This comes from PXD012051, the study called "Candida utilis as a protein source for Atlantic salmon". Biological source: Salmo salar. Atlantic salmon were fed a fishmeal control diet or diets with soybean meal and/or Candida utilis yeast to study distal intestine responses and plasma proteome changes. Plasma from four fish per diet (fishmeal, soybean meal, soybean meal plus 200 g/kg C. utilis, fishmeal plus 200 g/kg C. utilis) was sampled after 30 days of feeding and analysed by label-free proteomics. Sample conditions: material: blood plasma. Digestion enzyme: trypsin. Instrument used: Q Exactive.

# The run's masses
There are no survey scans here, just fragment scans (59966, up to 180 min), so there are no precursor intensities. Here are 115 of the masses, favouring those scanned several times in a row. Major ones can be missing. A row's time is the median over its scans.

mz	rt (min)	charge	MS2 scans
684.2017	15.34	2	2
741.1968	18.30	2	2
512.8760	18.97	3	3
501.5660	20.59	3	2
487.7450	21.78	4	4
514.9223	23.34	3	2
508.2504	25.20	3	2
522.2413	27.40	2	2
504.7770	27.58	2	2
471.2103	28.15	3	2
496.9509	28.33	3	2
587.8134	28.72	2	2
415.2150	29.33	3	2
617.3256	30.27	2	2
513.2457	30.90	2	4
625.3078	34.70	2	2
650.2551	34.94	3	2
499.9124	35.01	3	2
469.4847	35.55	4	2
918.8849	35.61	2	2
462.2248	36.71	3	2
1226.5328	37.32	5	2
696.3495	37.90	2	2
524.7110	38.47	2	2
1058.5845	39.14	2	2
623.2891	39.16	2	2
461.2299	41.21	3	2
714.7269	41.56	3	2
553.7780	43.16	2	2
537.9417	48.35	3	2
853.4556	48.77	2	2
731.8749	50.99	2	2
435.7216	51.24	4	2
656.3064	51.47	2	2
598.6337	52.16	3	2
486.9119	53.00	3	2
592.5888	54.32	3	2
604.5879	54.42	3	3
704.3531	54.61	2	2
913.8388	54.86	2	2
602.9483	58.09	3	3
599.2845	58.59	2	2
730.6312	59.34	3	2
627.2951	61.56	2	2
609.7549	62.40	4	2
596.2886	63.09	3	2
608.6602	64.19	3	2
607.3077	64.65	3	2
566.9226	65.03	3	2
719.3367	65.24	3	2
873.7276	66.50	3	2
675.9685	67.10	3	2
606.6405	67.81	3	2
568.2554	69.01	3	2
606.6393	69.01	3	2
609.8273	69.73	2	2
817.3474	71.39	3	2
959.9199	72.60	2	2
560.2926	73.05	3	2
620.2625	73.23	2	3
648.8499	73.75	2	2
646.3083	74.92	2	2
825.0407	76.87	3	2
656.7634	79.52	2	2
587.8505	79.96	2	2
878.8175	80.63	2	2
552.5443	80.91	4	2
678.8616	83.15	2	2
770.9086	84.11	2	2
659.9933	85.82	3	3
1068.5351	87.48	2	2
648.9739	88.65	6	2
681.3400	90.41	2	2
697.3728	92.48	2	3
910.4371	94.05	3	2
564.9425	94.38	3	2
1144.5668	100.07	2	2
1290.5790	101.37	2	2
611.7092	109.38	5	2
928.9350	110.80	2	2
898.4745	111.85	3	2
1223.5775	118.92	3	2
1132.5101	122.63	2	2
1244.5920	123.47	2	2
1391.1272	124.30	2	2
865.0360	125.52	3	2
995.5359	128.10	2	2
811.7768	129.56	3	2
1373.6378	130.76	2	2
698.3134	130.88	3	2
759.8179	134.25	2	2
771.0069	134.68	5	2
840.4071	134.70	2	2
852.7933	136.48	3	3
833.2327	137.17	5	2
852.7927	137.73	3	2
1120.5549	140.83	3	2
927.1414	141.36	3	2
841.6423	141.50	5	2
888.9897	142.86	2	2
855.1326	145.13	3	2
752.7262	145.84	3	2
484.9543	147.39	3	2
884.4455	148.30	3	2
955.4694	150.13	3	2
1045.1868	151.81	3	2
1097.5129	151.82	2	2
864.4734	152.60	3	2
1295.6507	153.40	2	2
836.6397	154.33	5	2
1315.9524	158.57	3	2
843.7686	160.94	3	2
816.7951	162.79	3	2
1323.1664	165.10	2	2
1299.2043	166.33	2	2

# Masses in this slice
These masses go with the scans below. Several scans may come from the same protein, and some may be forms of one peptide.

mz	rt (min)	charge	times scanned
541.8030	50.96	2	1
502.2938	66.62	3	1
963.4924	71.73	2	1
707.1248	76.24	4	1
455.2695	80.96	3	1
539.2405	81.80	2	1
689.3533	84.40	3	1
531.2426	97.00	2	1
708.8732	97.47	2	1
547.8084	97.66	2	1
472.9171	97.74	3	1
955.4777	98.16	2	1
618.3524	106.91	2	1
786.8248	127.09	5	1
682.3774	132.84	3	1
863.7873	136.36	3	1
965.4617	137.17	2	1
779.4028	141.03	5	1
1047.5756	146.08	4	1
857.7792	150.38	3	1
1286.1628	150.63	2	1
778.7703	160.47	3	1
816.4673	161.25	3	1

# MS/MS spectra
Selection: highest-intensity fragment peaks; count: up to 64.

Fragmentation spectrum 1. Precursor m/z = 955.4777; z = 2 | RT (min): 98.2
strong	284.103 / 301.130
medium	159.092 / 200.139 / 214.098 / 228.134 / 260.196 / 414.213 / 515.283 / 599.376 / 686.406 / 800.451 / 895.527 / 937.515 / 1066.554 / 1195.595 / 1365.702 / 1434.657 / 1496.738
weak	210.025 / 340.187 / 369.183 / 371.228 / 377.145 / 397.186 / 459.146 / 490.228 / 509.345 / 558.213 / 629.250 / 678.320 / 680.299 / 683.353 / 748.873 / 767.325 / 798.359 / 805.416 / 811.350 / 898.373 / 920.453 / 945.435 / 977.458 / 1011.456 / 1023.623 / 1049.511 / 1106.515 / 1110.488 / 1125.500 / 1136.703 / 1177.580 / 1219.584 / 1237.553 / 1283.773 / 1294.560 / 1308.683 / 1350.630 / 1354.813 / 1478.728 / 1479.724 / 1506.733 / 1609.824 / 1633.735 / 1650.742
Assignments:
159.092: immonium W
200.139: int NI-CO
228.134: int NI
260.196: y2+
284.103: b2-NH3+
301.130: b2+
340.187: int PLE
371.228: y3-H2O+
397.186: b3-NH3+
414.213: b3+
599.376: y5+
683.353: y12++
686.406: y6+
748.873: y13++
800.451: y7+
805.416: y14++
937.515: y8+
1066.554: y9+
1177.580: y10-H2O+
1195.595: y10+
1294.560: b11-NH3+
1308.683: y11+
1365.702: y12+
1478.728: y13-H2O+
1479.724: y13-NH3+
1496.738: y13+
1609.824: y14+
1633.735: b14-NH3+
Top candidate: WNIMGLEEHNSPLELK (confidence 99%)

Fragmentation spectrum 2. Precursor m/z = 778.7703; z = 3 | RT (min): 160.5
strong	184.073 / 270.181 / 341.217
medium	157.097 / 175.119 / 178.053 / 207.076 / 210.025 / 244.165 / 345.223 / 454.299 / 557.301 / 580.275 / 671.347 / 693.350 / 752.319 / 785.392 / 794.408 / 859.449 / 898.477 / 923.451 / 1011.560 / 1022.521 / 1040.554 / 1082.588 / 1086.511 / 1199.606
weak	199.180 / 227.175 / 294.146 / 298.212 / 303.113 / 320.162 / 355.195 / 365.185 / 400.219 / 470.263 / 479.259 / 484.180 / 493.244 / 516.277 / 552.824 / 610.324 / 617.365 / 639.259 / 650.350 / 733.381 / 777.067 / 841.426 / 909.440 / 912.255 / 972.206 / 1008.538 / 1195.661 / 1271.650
Assignments:
175.119: y1+
298.212: int LAI
341.217: int ILN
345.223: y3+
557.301: y5+
610.324: b6-H2O+
671.347: y6+
785.392: y7+
898.477: y8+
1011.560: y9+
1040.554: b10+
1082.588: y10+
1195.661: y11+
Top candidate: LTINGEILGEVLAILNNPDGLR (confidence 90%)

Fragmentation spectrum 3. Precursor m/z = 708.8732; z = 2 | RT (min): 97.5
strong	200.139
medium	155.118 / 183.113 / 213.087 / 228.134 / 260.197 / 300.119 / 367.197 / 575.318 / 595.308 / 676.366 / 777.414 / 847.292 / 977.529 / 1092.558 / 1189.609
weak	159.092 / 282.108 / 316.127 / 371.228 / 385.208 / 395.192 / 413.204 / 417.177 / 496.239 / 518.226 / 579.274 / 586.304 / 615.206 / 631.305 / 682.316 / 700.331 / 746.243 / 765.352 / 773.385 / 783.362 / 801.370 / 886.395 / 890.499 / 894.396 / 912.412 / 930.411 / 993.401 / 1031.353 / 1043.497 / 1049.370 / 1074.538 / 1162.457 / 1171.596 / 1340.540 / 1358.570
Assignments:
159.092: immonium W
200.139: a2+
213.087: int PD
228.134: b2+
260.197: y2+
282.108: int PDS-H2O
300.119: int PDS
316.127: int WE
371.228: y3-H2O+
413.204: int LPDS
417.177: int TWE
518.226: int TTWE
575.318: y4+
586.304: y10-H2O++
595.308: y10++
676.366: y5+
777.414: y6+
890.499: y7+
977.529: y8+
1074.538: y9-H2O+
1092.558: y9+
1171.596: y10-H2O+
1189.609: y10+
Top candidate: NLPDSLTTWEIK (confidence 99%)

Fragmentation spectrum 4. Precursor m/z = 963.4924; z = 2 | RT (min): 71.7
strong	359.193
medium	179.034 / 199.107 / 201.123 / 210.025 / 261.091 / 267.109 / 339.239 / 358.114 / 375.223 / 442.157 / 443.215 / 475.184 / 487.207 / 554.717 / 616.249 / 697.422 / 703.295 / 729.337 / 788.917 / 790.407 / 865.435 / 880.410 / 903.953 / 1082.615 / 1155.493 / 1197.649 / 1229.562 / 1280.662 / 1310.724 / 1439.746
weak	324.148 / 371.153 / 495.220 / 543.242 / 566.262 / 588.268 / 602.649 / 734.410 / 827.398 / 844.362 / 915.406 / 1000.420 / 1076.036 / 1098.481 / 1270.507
Assignments:
339.239: int PLK
359.193: y3+
487.207: b3+
495.220: int HEID
616.249: b4+
697.422: y6+
729.337: b5+
788.917: y14++
844.362: b6+
915.406: b7+
1082.615: y10+
1197.649: y11+
1229.562: b10+
1310.724: y12+
1439.746: y13+
Top candidate: YWHEIDASLNPLKPDK (confidence 99%)

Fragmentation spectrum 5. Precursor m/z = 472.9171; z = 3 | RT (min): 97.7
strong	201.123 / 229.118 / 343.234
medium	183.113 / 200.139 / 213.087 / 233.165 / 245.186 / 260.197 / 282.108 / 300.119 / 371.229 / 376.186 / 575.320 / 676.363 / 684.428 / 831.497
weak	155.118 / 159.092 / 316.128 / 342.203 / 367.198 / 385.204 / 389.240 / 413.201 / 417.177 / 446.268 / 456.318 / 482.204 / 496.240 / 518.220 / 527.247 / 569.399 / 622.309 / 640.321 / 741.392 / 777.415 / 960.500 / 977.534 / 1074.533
The same neutral mass as scan 3, in a different charge state and at about the same time. The peaks in common include scan 3's y2+, y4+, y5+, y6+ and y8+.
Assignments:
159.092: immonium W
200.139: a2+
260.197: y2+
282.108: int PDS-H2O
300.119: int PDS
371.229: y3-H2O+
389.240: y3+
413.201: int LPDS
417.177: int TWE
527.247: b5+
575.320: y4+
640.321: b6+
676.363: y5+
777.415: y6+
960.500: y8-NH3+
977.534: y8+
1074.533: y9-H2O+
Top candidate: NLPDSLTTWEIK (confidence 99%)

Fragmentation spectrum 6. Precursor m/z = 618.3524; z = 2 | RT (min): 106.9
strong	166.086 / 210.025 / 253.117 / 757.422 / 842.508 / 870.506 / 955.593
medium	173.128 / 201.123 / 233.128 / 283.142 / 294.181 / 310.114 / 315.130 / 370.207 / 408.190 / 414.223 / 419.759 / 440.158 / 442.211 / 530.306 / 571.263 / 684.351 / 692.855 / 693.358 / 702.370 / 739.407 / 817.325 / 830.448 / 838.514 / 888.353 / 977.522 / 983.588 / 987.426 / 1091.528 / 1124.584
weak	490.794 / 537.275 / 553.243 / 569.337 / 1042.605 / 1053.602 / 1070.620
Assignments:
166.086: y1+
253.117: y2+
370.207: b7-H2O++
569.337: b5+
739.407: b7-H2O+
757.422: b7+
842.508: a8+
870.506: b8+
955.593: a9+
983.588: b9+
1053.602: b10-NH3+
1070.620: b10+
Top candidate: IREGITSILSF (confidence 99%)

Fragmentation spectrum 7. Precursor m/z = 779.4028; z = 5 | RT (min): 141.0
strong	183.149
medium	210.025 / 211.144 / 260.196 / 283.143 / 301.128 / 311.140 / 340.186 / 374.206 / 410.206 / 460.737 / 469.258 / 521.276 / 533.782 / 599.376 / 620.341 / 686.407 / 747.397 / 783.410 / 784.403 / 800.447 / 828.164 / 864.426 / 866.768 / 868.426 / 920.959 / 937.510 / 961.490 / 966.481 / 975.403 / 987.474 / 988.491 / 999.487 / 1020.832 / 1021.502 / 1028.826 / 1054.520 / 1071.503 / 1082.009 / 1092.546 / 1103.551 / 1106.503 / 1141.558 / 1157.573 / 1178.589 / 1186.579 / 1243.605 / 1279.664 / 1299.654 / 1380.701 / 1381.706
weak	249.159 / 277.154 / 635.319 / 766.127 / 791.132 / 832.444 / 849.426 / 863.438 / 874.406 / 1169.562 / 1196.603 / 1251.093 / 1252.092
Assignments:
260.196: y2+
340.186: int PLE
374.206: int PIY
410.206: int YFV
469.258: y8++
521.276: int PIYF
533.782: y9++
599.376: y5+
620.341: int PIYFV
686.407: y6+
783.410: int PIYFVY
800.447: y7+
937.510: y8+
966.481: y24+++
1020.832: y25+++
Top candidate: VLPIYFVYHYLETTSRWNIMGLEEHNSPLELK selected as M+1 (confidence 60%) / VLPIYFVYHYLETTSRWN(deam)IMGLEEHNSPLELK (confidence 25%)

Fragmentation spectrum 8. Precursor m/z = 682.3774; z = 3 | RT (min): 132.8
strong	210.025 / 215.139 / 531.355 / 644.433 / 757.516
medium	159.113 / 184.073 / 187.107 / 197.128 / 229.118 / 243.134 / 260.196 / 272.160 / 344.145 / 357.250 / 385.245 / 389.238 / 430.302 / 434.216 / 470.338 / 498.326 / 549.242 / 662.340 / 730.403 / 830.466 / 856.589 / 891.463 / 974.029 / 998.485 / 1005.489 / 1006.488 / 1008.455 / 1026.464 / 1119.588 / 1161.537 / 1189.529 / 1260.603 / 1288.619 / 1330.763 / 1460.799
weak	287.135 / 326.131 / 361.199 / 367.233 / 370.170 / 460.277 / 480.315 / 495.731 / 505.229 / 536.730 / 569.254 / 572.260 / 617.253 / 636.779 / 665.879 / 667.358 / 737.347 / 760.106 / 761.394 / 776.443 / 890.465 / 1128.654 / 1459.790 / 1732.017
Assignments: none made
Top candidate: unidentified

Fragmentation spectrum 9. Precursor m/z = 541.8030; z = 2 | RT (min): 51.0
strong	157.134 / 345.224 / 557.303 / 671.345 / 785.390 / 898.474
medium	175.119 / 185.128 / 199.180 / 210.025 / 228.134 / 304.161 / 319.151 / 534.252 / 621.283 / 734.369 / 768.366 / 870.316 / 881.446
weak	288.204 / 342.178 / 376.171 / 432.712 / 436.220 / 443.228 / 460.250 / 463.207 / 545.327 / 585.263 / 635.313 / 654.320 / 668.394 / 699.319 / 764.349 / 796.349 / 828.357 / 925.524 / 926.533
Compared with scan 2, this peptide measures about 1251.70 Da lighter. Recurring here: that scan's y1+, y3+, y5+, y6+, y7+ and y8+.
Assignments:
157.134: a2+
175.119: y1+
185.128: b2+
228.134: int LN
288.204: y2+
342.178: int LNN
345.224: y3+
443.228: y4-NH3+
460.250: y4+
557.303: y5+
654.320: y6-NH3+
671.345: y6+
768.366: y7-NH3+
785.390: y7+
881.446: y8-NH3+
898.474: y8+
Top candidate: AILNNPDGLR (confidence 99%)

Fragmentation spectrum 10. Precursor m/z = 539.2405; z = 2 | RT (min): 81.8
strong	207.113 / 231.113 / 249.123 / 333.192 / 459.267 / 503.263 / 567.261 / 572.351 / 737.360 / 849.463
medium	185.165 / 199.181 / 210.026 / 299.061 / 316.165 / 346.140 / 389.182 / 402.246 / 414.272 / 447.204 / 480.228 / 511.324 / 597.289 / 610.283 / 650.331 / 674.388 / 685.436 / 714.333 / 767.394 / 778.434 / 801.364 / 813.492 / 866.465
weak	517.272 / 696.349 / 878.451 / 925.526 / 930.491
Assignments:
249.123: a2+
316.165: y2-NH3+
333.192: y2+
346.140: b3-H2O+
480.228: y3+
503.263: y4-CH4SO+
567.261: y4+
650.331: y5-CH4SO+
714.333: y5+
737.360: y6-CH4SO+
801.364: y6+
Top candidate: EFSFSM(ox)WK (confidence 99%)

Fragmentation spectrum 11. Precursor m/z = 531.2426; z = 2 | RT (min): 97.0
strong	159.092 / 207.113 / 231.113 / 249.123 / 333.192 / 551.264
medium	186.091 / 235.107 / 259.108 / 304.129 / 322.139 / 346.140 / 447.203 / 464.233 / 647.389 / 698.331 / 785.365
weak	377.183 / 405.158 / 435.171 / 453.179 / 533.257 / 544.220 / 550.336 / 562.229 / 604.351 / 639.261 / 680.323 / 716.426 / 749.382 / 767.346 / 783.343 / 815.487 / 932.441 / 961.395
Compared with scan 10, the neutral mass is about 16.00 Da lighter. Recurring here: scan 10's y2+. Moved by the same mass: that scan's y3+ to 464.233, y4+ to 551.264, y5+ to 698.331, y6+ to 785.365.
Assignments:
159.092: immonium W
207.113: int FS-CO
235.107: int FS
249.123: a2+
259.108: b2-H2O+
304.129: int SFS-H2O
322.139: int SFS
333.192: y2+
346.140: b3-H2O+
405.158: int SMW
447.203: y3-NH3+
453.179: int SFSM
464.233: y3+
533.257: y4-H2O+
551.264: y4+
680.323: y5-H2O+
698.331: y5+
785.365: y6+
932.441: y7+
Top candidate: EFSFSMWK (confidence 99%)

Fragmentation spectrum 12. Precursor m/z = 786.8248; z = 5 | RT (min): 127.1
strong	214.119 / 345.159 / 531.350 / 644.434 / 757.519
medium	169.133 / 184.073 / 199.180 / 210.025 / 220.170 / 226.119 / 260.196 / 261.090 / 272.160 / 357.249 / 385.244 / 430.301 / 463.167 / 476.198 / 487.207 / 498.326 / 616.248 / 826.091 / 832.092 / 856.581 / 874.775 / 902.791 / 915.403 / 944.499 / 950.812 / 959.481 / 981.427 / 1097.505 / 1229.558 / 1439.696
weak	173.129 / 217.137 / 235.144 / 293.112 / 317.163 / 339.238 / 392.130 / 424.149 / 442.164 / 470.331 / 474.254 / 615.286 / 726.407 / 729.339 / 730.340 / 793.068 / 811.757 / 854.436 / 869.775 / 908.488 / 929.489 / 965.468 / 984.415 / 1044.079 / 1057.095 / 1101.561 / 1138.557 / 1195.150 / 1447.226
Against scan 4, this peptide measures about 2004.12 Da heavier. Recurring here: that scan's b3+, b4+, b5+, b7+ and b10+.
Assignments:
260.196: y2+
272.160: int ASL
339.238: int PLK
385.244: int LLTG
430.301: y4+
487.207: b3+
531.350: y5+
615.286: b10++
616.248: b4+
644.434: y6+
729.339: b5+
757.519: y7+
856.581: y8+
874.775: b23+++
915.403: b7+
984.415: b8-H2O+
1097.505: b9-H2O+
1138.557: b20-NH3++
1229.558: b10+
1439.696: b12+
1447.226: b26-H2O++
Top candidate: YWHEIDASLNPLKPDKVSAQTVETTSYVLLTGLIK (confidence 90%)

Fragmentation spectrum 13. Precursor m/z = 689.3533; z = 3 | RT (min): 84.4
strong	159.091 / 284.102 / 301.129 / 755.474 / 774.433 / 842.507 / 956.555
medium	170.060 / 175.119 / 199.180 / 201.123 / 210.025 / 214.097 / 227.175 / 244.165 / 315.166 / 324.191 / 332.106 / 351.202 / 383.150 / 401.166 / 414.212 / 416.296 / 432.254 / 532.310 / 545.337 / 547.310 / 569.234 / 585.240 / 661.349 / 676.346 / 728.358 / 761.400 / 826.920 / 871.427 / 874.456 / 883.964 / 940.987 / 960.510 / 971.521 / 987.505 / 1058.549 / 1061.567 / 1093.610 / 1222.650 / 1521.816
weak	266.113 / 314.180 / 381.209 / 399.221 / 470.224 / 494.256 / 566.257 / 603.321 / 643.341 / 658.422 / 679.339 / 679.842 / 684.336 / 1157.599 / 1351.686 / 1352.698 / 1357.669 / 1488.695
Compared with scan 1, this peptide measures about 156.10 Da heavier. The peaks in common include that scan's b2+ and b3+. Moved by the same mass: that scan's y2+ to 416.296 (y3+ here), y5+ to 755.474 (y6+ here), y6+ to 842.507 (y7+ here), y7+ to 956.555 (y8+ here), y8+ to 1093.610 (y9+ here).
Assignments:
159.091: immonium W
175.119: y1+
284.102: b2-NH3+
301.129: b2+
414.212: b3+
416.296: y3+
545.337: y4+
547.310: y9++
585.240: b5-NH3+
603.321: y10-NH3++
658.422: y5+
676.346: y11++
755.474: y6+
761.400: y13++
826.920: y14++
842.507: y7+
874.456: y15-H2O++
956.555: y8+
1093.610: y9+
1222.650: y10+
1351.686: y11+
1352.698: y11+ M+1
Top candidate: WNIMGLEEHNSPLELKR (confidence 99%)

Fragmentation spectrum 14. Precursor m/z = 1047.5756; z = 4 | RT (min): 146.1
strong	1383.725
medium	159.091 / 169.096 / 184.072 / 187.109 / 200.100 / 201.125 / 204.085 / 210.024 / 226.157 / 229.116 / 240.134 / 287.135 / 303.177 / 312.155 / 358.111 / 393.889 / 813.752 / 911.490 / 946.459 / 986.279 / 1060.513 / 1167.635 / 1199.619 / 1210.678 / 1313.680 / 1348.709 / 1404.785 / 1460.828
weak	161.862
Assignments:
159.091: immonium W
169.096: b2-H2O+
187.109: b2+
240.134: b3-H2O+
287.135: int SAQ
303.177: y2+
946.459: y7+
1060.513: y8+
1383.725: y11+
Top candidate: VSAQTVETTSYVLLTGLIKAKHNYALPIINWLTQDQR selected as M+2 (confidence 55%) / VSAQTVETTSYVLLTGLIKAKHN(deam)YALPIINWLTQDQR selected as M+1 (confidence 5%) / none of these (confidence 40%)

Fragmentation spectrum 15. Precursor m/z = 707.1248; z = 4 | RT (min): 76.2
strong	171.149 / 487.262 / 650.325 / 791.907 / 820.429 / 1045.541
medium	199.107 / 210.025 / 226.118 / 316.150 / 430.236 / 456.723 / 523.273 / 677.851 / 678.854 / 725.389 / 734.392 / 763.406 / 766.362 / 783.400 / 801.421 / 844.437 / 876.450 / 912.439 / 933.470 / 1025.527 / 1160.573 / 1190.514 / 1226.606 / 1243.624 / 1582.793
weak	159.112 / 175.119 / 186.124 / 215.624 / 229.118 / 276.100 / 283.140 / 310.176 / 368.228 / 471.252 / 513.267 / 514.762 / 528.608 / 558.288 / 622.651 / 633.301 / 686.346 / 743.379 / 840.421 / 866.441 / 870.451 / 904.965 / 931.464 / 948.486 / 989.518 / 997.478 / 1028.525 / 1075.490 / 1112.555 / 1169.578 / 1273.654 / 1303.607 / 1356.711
Assignments:
171.149: a2+
175.119: y1+
186.124: int GK
215.624: y4++
226.118: int PQ
229.118: int LD
283.140: int PQG
430.236: y4+
487.262: y5+
514.762: y10-NH3++
523.273: y10++
633.301: y6-NH3+
650.325: y6+
763.406: y7+
820.429: y8+
876.450: y25+++
931.464: y9-NH3+
948.486: y9+
1028.525: y10-NH3+
1045.541: y10+
1160.573: y11+
1273.654: y12+
Top candidate: VVPEGIRTEELSGGKLDPQGLYGPASR (confidence 90%)

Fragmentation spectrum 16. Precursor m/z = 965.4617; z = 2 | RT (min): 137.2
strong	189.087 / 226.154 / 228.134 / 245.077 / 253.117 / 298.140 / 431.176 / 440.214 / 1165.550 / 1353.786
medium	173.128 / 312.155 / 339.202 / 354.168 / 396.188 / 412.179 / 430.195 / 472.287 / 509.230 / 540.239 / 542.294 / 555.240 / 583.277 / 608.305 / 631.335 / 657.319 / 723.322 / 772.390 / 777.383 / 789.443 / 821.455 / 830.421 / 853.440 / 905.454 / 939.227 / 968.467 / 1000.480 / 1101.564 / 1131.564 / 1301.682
Assignments:
228.134: b2+
253.117: y2+
312.155: int VDP
354.168: y3+
430.195: int VDQS
440.214: int PVDQ
542.294: b6+
657.319: b7+
853.440: b9+
968.467: b10+
1165.550: b12-H2O+
Top candidate: VQGASVDPVDQSVFFTSF (confidence 90%)

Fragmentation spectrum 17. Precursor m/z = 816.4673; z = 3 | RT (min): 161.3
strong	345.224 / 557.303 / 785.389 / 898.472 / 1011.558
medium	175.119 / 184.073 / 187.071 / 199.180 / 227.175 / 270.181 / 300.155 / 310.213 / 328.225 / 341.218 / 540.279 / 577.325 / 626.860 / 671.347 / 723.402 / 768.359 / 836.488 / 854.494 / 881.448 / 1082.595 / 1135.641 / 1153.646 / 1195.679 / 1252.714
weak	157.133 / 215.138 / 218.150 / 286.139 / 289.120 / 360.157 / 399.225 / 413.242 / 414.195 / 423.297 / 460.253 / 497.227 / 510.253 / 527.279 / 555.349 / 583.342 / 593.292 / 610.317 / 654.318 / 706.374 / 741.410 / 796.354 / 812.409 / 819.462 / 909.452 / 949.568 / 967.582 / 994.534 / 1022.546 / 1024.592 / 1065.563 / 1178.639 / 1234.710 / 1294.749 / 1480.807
Compared with scan 2, the neutral mass is about 113.09 Da heavier. Shared peaks include scan 2's y3+, y5+, y6+, y7+, y8+, y9+, y10+ and y11+. Moved by the same mass: scan 2's b10+ to 1153.646 (b11+ here).
Assignments:
175.119: y1+
187.071: int GE
199.180: a2+
215.138: int LT
227.175: b2+
286.139: int GEV
300.155: int GEI
310.213: b3-H2O+
328.225: b3+
341.218: int ILN
345.224: y3+
399.225: int LGEV
413.242: int GEIL
414.195: int INGE
423.297: b4-H2O+
460.253: y4+
540.279: y5-NH3+
555.349: b5+
557.303: y5+
654.318: y6-NH3+
671.347: y6+
723.402: b7-H2O+
741.410: b7+
768.359: y7-NH3+
785.389: y7+
836.488: b8-H2O+
854.494: b8+
881.448: y8-NH3+
898.472: y8+
949.568: b9-H2O+
967.582: b9+
994.534: y9-NH3+
1011.558: y9+
1065.563: y10-NH3+
1082.595: y10+
1135.641: b11-H2O+
1153.646: b11+
1195.679: y11+
1234.710: b12-H2O+
1252.714: b12+
1294.749: y12+
1480.807: y14+
Top candidate: LLTINGEILGEVLAILNNPDGLR (confidence 99%)

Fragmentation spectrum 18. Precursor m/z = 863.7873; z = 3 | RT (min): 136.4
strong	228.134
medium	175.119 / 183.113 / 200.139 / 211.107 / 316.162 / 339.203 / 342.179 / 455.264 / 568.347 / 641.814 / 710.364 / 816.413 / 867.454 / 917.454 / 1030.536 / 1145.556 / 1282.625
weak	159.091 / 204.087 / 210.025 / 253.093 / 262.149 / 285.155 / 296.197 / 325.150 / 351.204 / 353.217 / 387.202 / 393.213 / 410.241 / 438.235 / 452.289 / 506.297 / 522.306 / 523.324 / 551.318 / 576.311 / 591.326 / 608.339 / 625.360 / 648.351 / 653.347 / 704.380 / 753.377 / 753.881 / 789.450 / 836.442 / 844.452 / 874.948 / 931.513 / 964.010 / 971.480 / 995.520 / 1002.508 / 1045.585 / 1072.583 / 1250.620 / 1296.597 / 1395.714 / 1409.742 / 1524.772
Assignments: none made
Top candidate: no reliable match

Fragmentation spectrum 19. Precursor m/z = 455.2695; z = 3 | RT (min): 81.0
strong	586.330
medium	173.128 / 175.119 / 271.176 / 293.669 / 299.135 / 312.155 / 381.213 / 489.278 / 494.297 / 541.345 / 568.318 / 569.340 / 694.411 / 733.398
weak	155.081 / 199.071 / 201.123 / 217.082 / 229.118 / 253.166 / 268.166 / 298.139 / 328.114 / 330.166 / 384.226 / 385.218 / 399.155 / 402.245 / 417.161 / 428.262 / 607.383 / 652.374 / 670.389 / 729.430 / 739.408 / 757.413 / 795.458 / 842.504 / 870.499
Compared with scan 6, this peptide measures about 128.10 Da heavier. Recurring here: scan 6's b5+, b7+ and b8+. Shifted by that mass: that scan's y2+ to 381.213 (y3+ here).
Assignments:
253.166: b2-NH3+
381.213: y3+
494.297: y4+
541.345: a5+
569.340: b5+
607.383: y5+
652.374: b6-H2O+
670.389: b6+
694.411: y6+
729.430: a7+
739.408: b7-H2O+
757.413: b7+
795.458: y7+
842.504: a8+
870.499: b8+
Top candidate: IREGITSILSFK (confidence 90%)

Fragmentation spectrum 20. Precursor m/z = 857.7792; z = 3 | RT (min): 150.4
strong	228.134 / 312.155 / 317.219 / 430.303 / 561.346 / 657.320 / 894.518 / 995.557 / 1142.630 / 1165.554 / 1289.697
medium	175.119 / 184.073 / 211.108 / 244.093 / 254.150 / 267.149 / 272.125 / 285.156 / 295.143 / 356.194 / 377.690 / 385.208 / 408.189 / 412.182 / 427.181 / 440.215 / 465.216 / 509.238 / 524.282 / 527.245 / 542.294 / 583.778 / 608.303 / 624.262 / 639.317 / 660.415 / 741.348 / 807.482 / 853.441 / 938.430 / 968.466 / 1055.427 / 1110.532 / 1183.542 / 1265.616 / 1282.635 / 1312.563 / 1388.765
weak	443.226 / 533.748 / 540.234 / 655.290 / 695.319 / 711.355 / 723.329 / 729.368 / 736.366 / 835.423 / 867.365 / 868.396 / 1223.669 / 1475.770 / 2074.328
Compared with scan 16, the neutral mass is about 641.41 Da heavier. The peaks in common include scan 16's b2+, b6+, b7+, b9+ and b10+. Shifted by that mass: scan 16's y2+ to 894.518 (y8+ here), y3+ to 995.557 (y9+ here).
Assignments:
211.108: b2-NH3+
228.134: b2+
244.093: int DQ
267.149: b3-H2O+
285.156: b3+
295.143: int FF
312.155: int VDP
317.219: y3+
356.194: b4+
427.181: int DPVD
430.303: y4+
440.215: int PVDQ
443.226: b5+
465.216: int SFVM
524.282: b6-H2O+
527.245: int PVDQS
542.294: b6+
561.346: y5+
639.317: b7-H2O+
657.320: b7+
660.415: y6+
736.366: b8-H2O+
807.482: y7+
835.423: b9-H2O+
853.441: b9+
894.518: y8+
968.466: b10+
995.557: y9+
1142.630: y10+
1165.554: b12-H2O+
1282.635: b13+
1289.697: y11+
1388.765: y12+
Top candidate: VQGASVDPVDQSVFFTSFVMIGIK (confidence 99%)

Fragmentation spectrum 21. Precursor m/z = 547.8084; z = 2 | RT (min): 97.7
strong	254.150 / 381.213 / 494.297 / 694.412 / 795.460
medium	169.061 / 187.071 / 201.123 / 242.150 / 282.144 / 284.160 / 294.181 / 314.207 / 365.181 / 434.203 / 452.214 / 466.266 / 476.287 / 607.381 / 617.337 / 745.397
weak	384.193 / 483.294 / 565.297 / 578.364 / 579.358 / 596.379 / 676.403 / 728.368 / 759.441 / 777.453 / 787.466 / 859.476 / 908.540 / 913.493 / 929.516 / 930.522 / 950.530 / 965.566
Compared with scan 19, this peptide measures about 269.18 Da lighter. Recurring here: that scan's y3+, y4+, y5+, y6+ and y7+.
Assignments:
169.061: b2-H2O+
187.071: b2+
201.123: int SI
282.144: b3-H2O+
294.181: y2+
314.207: int SIL
381.213: y3+
476.287: y4-H2O+
494.297: y4+
607.381: y5+
676.403: y6-H2O+
694.412: y6+
777.453: y7-H2O+
795.460: y7+
908.540: y8+
965.566: y9+
Top candidate: EGITSILSFK (confidence 99%)
Probable co-eluting peptide: QILQIIALQNQVTR, 3+, precursor 546.66. Ions: b2+ 242.150, b4+ 483.294, b5+ 596.379, y5+ 617.337, y6+ 745.397, y8+ 929.516

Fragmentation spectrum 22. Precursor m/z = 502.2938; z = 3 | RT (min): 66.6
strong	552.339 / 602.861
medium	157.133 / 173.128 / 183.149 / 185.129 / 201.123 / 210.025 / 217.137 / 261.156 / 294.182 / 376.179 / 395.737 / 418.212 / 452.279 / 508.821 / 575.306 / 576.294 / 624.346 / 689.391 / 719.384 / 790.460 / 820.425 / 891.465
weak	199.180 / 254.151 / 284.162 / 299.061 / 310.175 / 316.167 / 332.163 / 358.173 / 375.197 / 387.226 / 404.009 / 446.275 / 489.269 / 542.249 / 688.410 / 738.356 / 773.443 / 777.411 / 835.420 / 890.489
Assignments:
387.226: y6-NH3++
395.737: y6++
452.279: y7++
508.821: y8++
552.339: y9++
602.861: y10++
773.443: y6-NH3+
790.460: y6+
Top candidate: EGITSILSFKRPR selected as M+1 (confidence 90%)

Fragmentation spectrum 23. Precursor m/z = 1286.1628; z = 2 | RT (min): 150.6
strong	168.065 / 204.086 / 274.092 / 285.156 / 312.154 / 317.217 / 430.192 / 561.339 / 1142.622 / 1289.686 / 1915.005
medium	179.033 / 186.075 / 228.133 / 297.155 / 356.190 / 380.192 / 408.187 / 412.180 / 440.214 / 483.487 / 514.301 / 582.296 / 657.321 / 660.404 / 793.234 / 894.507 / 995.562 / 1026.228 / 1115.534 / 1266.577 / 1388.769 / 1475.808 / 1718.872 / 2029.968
The same neutral mass as scan 20, in a different charge state and at about the same time. Recurring here: that scan's y3+, y5+, y6+, y8+, y9+, y10+, y11+ and y12+.
Assignments:
228.133: b2+
285.156: b3+
312.154: int VDP
317.217: y3+
356.190: b4+
430.192: int VDQS
440.214: int PVDQ
561.339: y5+
657.321: b7+
660.404: y6+
894.507: y8+
995.562: y9+
1142.622: y10+
1289.686: y11+
1388.769: y12+
1475.808: y13+
1718.872: y15+
1915.005: y17+
Top candidate: VQGASVDPVDQSVFFTSFVMIGIK (confidence 99%)

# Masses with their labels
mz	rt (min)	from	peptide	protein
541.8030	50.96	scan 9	AILNNPDGLR	Complement C5 isoform X1 (A0A1S3PRG9)
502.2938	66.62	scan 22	EGITSILSFKRPR selected as M+1	Complement C5 isoform X1 (A0A1S3PRG9)
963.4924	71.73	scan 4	YWHEIDASLNPLKPDK	Complement C5 isoform X1 (A0A1S3PRG9)
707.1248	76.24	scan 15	VVPEGIRTEELSGGKLDPQGLYGPASR	Complement C5 isoform X1 (A0A1S3PRG9)
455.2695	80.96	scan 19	IREGITSILSFK	Complement C5 isoform X1 (A0A1S3PRG9)
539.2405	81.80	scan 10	EFSFSM(ox)WK	Complement C5 isoform X1 (A0A1S3PRG9)
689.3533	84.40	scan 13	WNIMGLEEHNSPLELKR	Complement C5 isoform X1 (A0A1S3PRG9)
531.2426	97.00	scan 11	EFSFSMWK	Complement C5 isoform X1 (A0A1S3PRG9)
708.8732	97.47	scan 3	NLPDSLTTWEIK	Complement C5 isoform X1 (A0A1S3PRG9)
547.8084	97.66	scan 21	EGITSILSFK	Complement C5 isoform X1 (A0A1S3PRG9)
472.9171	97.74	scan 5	NLPDSLTTWEIK	Complement C5 isoform X1 (A0A1S3PRG9)
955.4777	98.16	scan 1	WNIMGLEEHNSPLELK	Complement C5 isoform X1 (A0A1S3PRG9)
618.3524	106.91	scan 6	IREGITSILSF	Complement C5 isoform X1 (A0A1S3PRG9)
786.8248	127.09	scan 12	YWHEIDASLNPLKPDKVSAQTVETTSYVLLTGLIK	Complement C5 isoform X1 (A0A1S3PRG9)
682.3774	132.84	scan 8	not assigned	-
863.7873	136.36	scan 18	not assigned	-
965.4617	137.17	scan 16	VQGASVDPVDQSVFFTSF	Complement C5 isoform X1 (A0A1S3PRG9)
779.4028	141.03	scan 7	VLPIYFVYHYLETTSRWNIMGLEEHNSPLELK selected as M+1 (uncertain)	Complement C5 isoform X1 (A0A1S3PRG9)
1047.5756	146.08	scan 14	VSAQTVETTSYVLLTGLIKAKHNYALPIINWLTQDQR selected as M+2 (uncertain)	Complement C5 isoform X1 (A0A1S3PRG9), if the peptide is right
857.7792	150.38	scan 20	VQGASVDPVDQSVFFTSFVMIGIK	Complement C5 isoform X1 (A0A1S3PRG9)
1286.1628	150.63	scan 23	VQGASVDPVDQSVFFTSFVMIGIK	Complement C5 isoform X1 (A0A1S3PRG9)
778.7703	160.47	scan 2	LTINGEILGEVLAILNNPDGLR	Complement C5 isoform X1 (A0A1S3PRG9)
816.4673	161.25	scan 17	LLTINGEILGEVLAILNNPDGLR	Complement C5 isoform X1 (A0A1S3PRG9)

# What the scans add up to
- Scans 1, 2, 3, 4, 5, 6, 7, 9, 10, 11, 12, 13, 15, 16, 17, 19, 20, 21, 22 and 23: 17 peptides of Complement C5 isoform X1 (c5, A0A1S3PRG9). These scans cover residues 797-808, 944-970, 991-1013, 1030-1062, 1064-1086, 1143-1166 and 1242-1276 of its 1692 residues. Scan 14 may belong here too.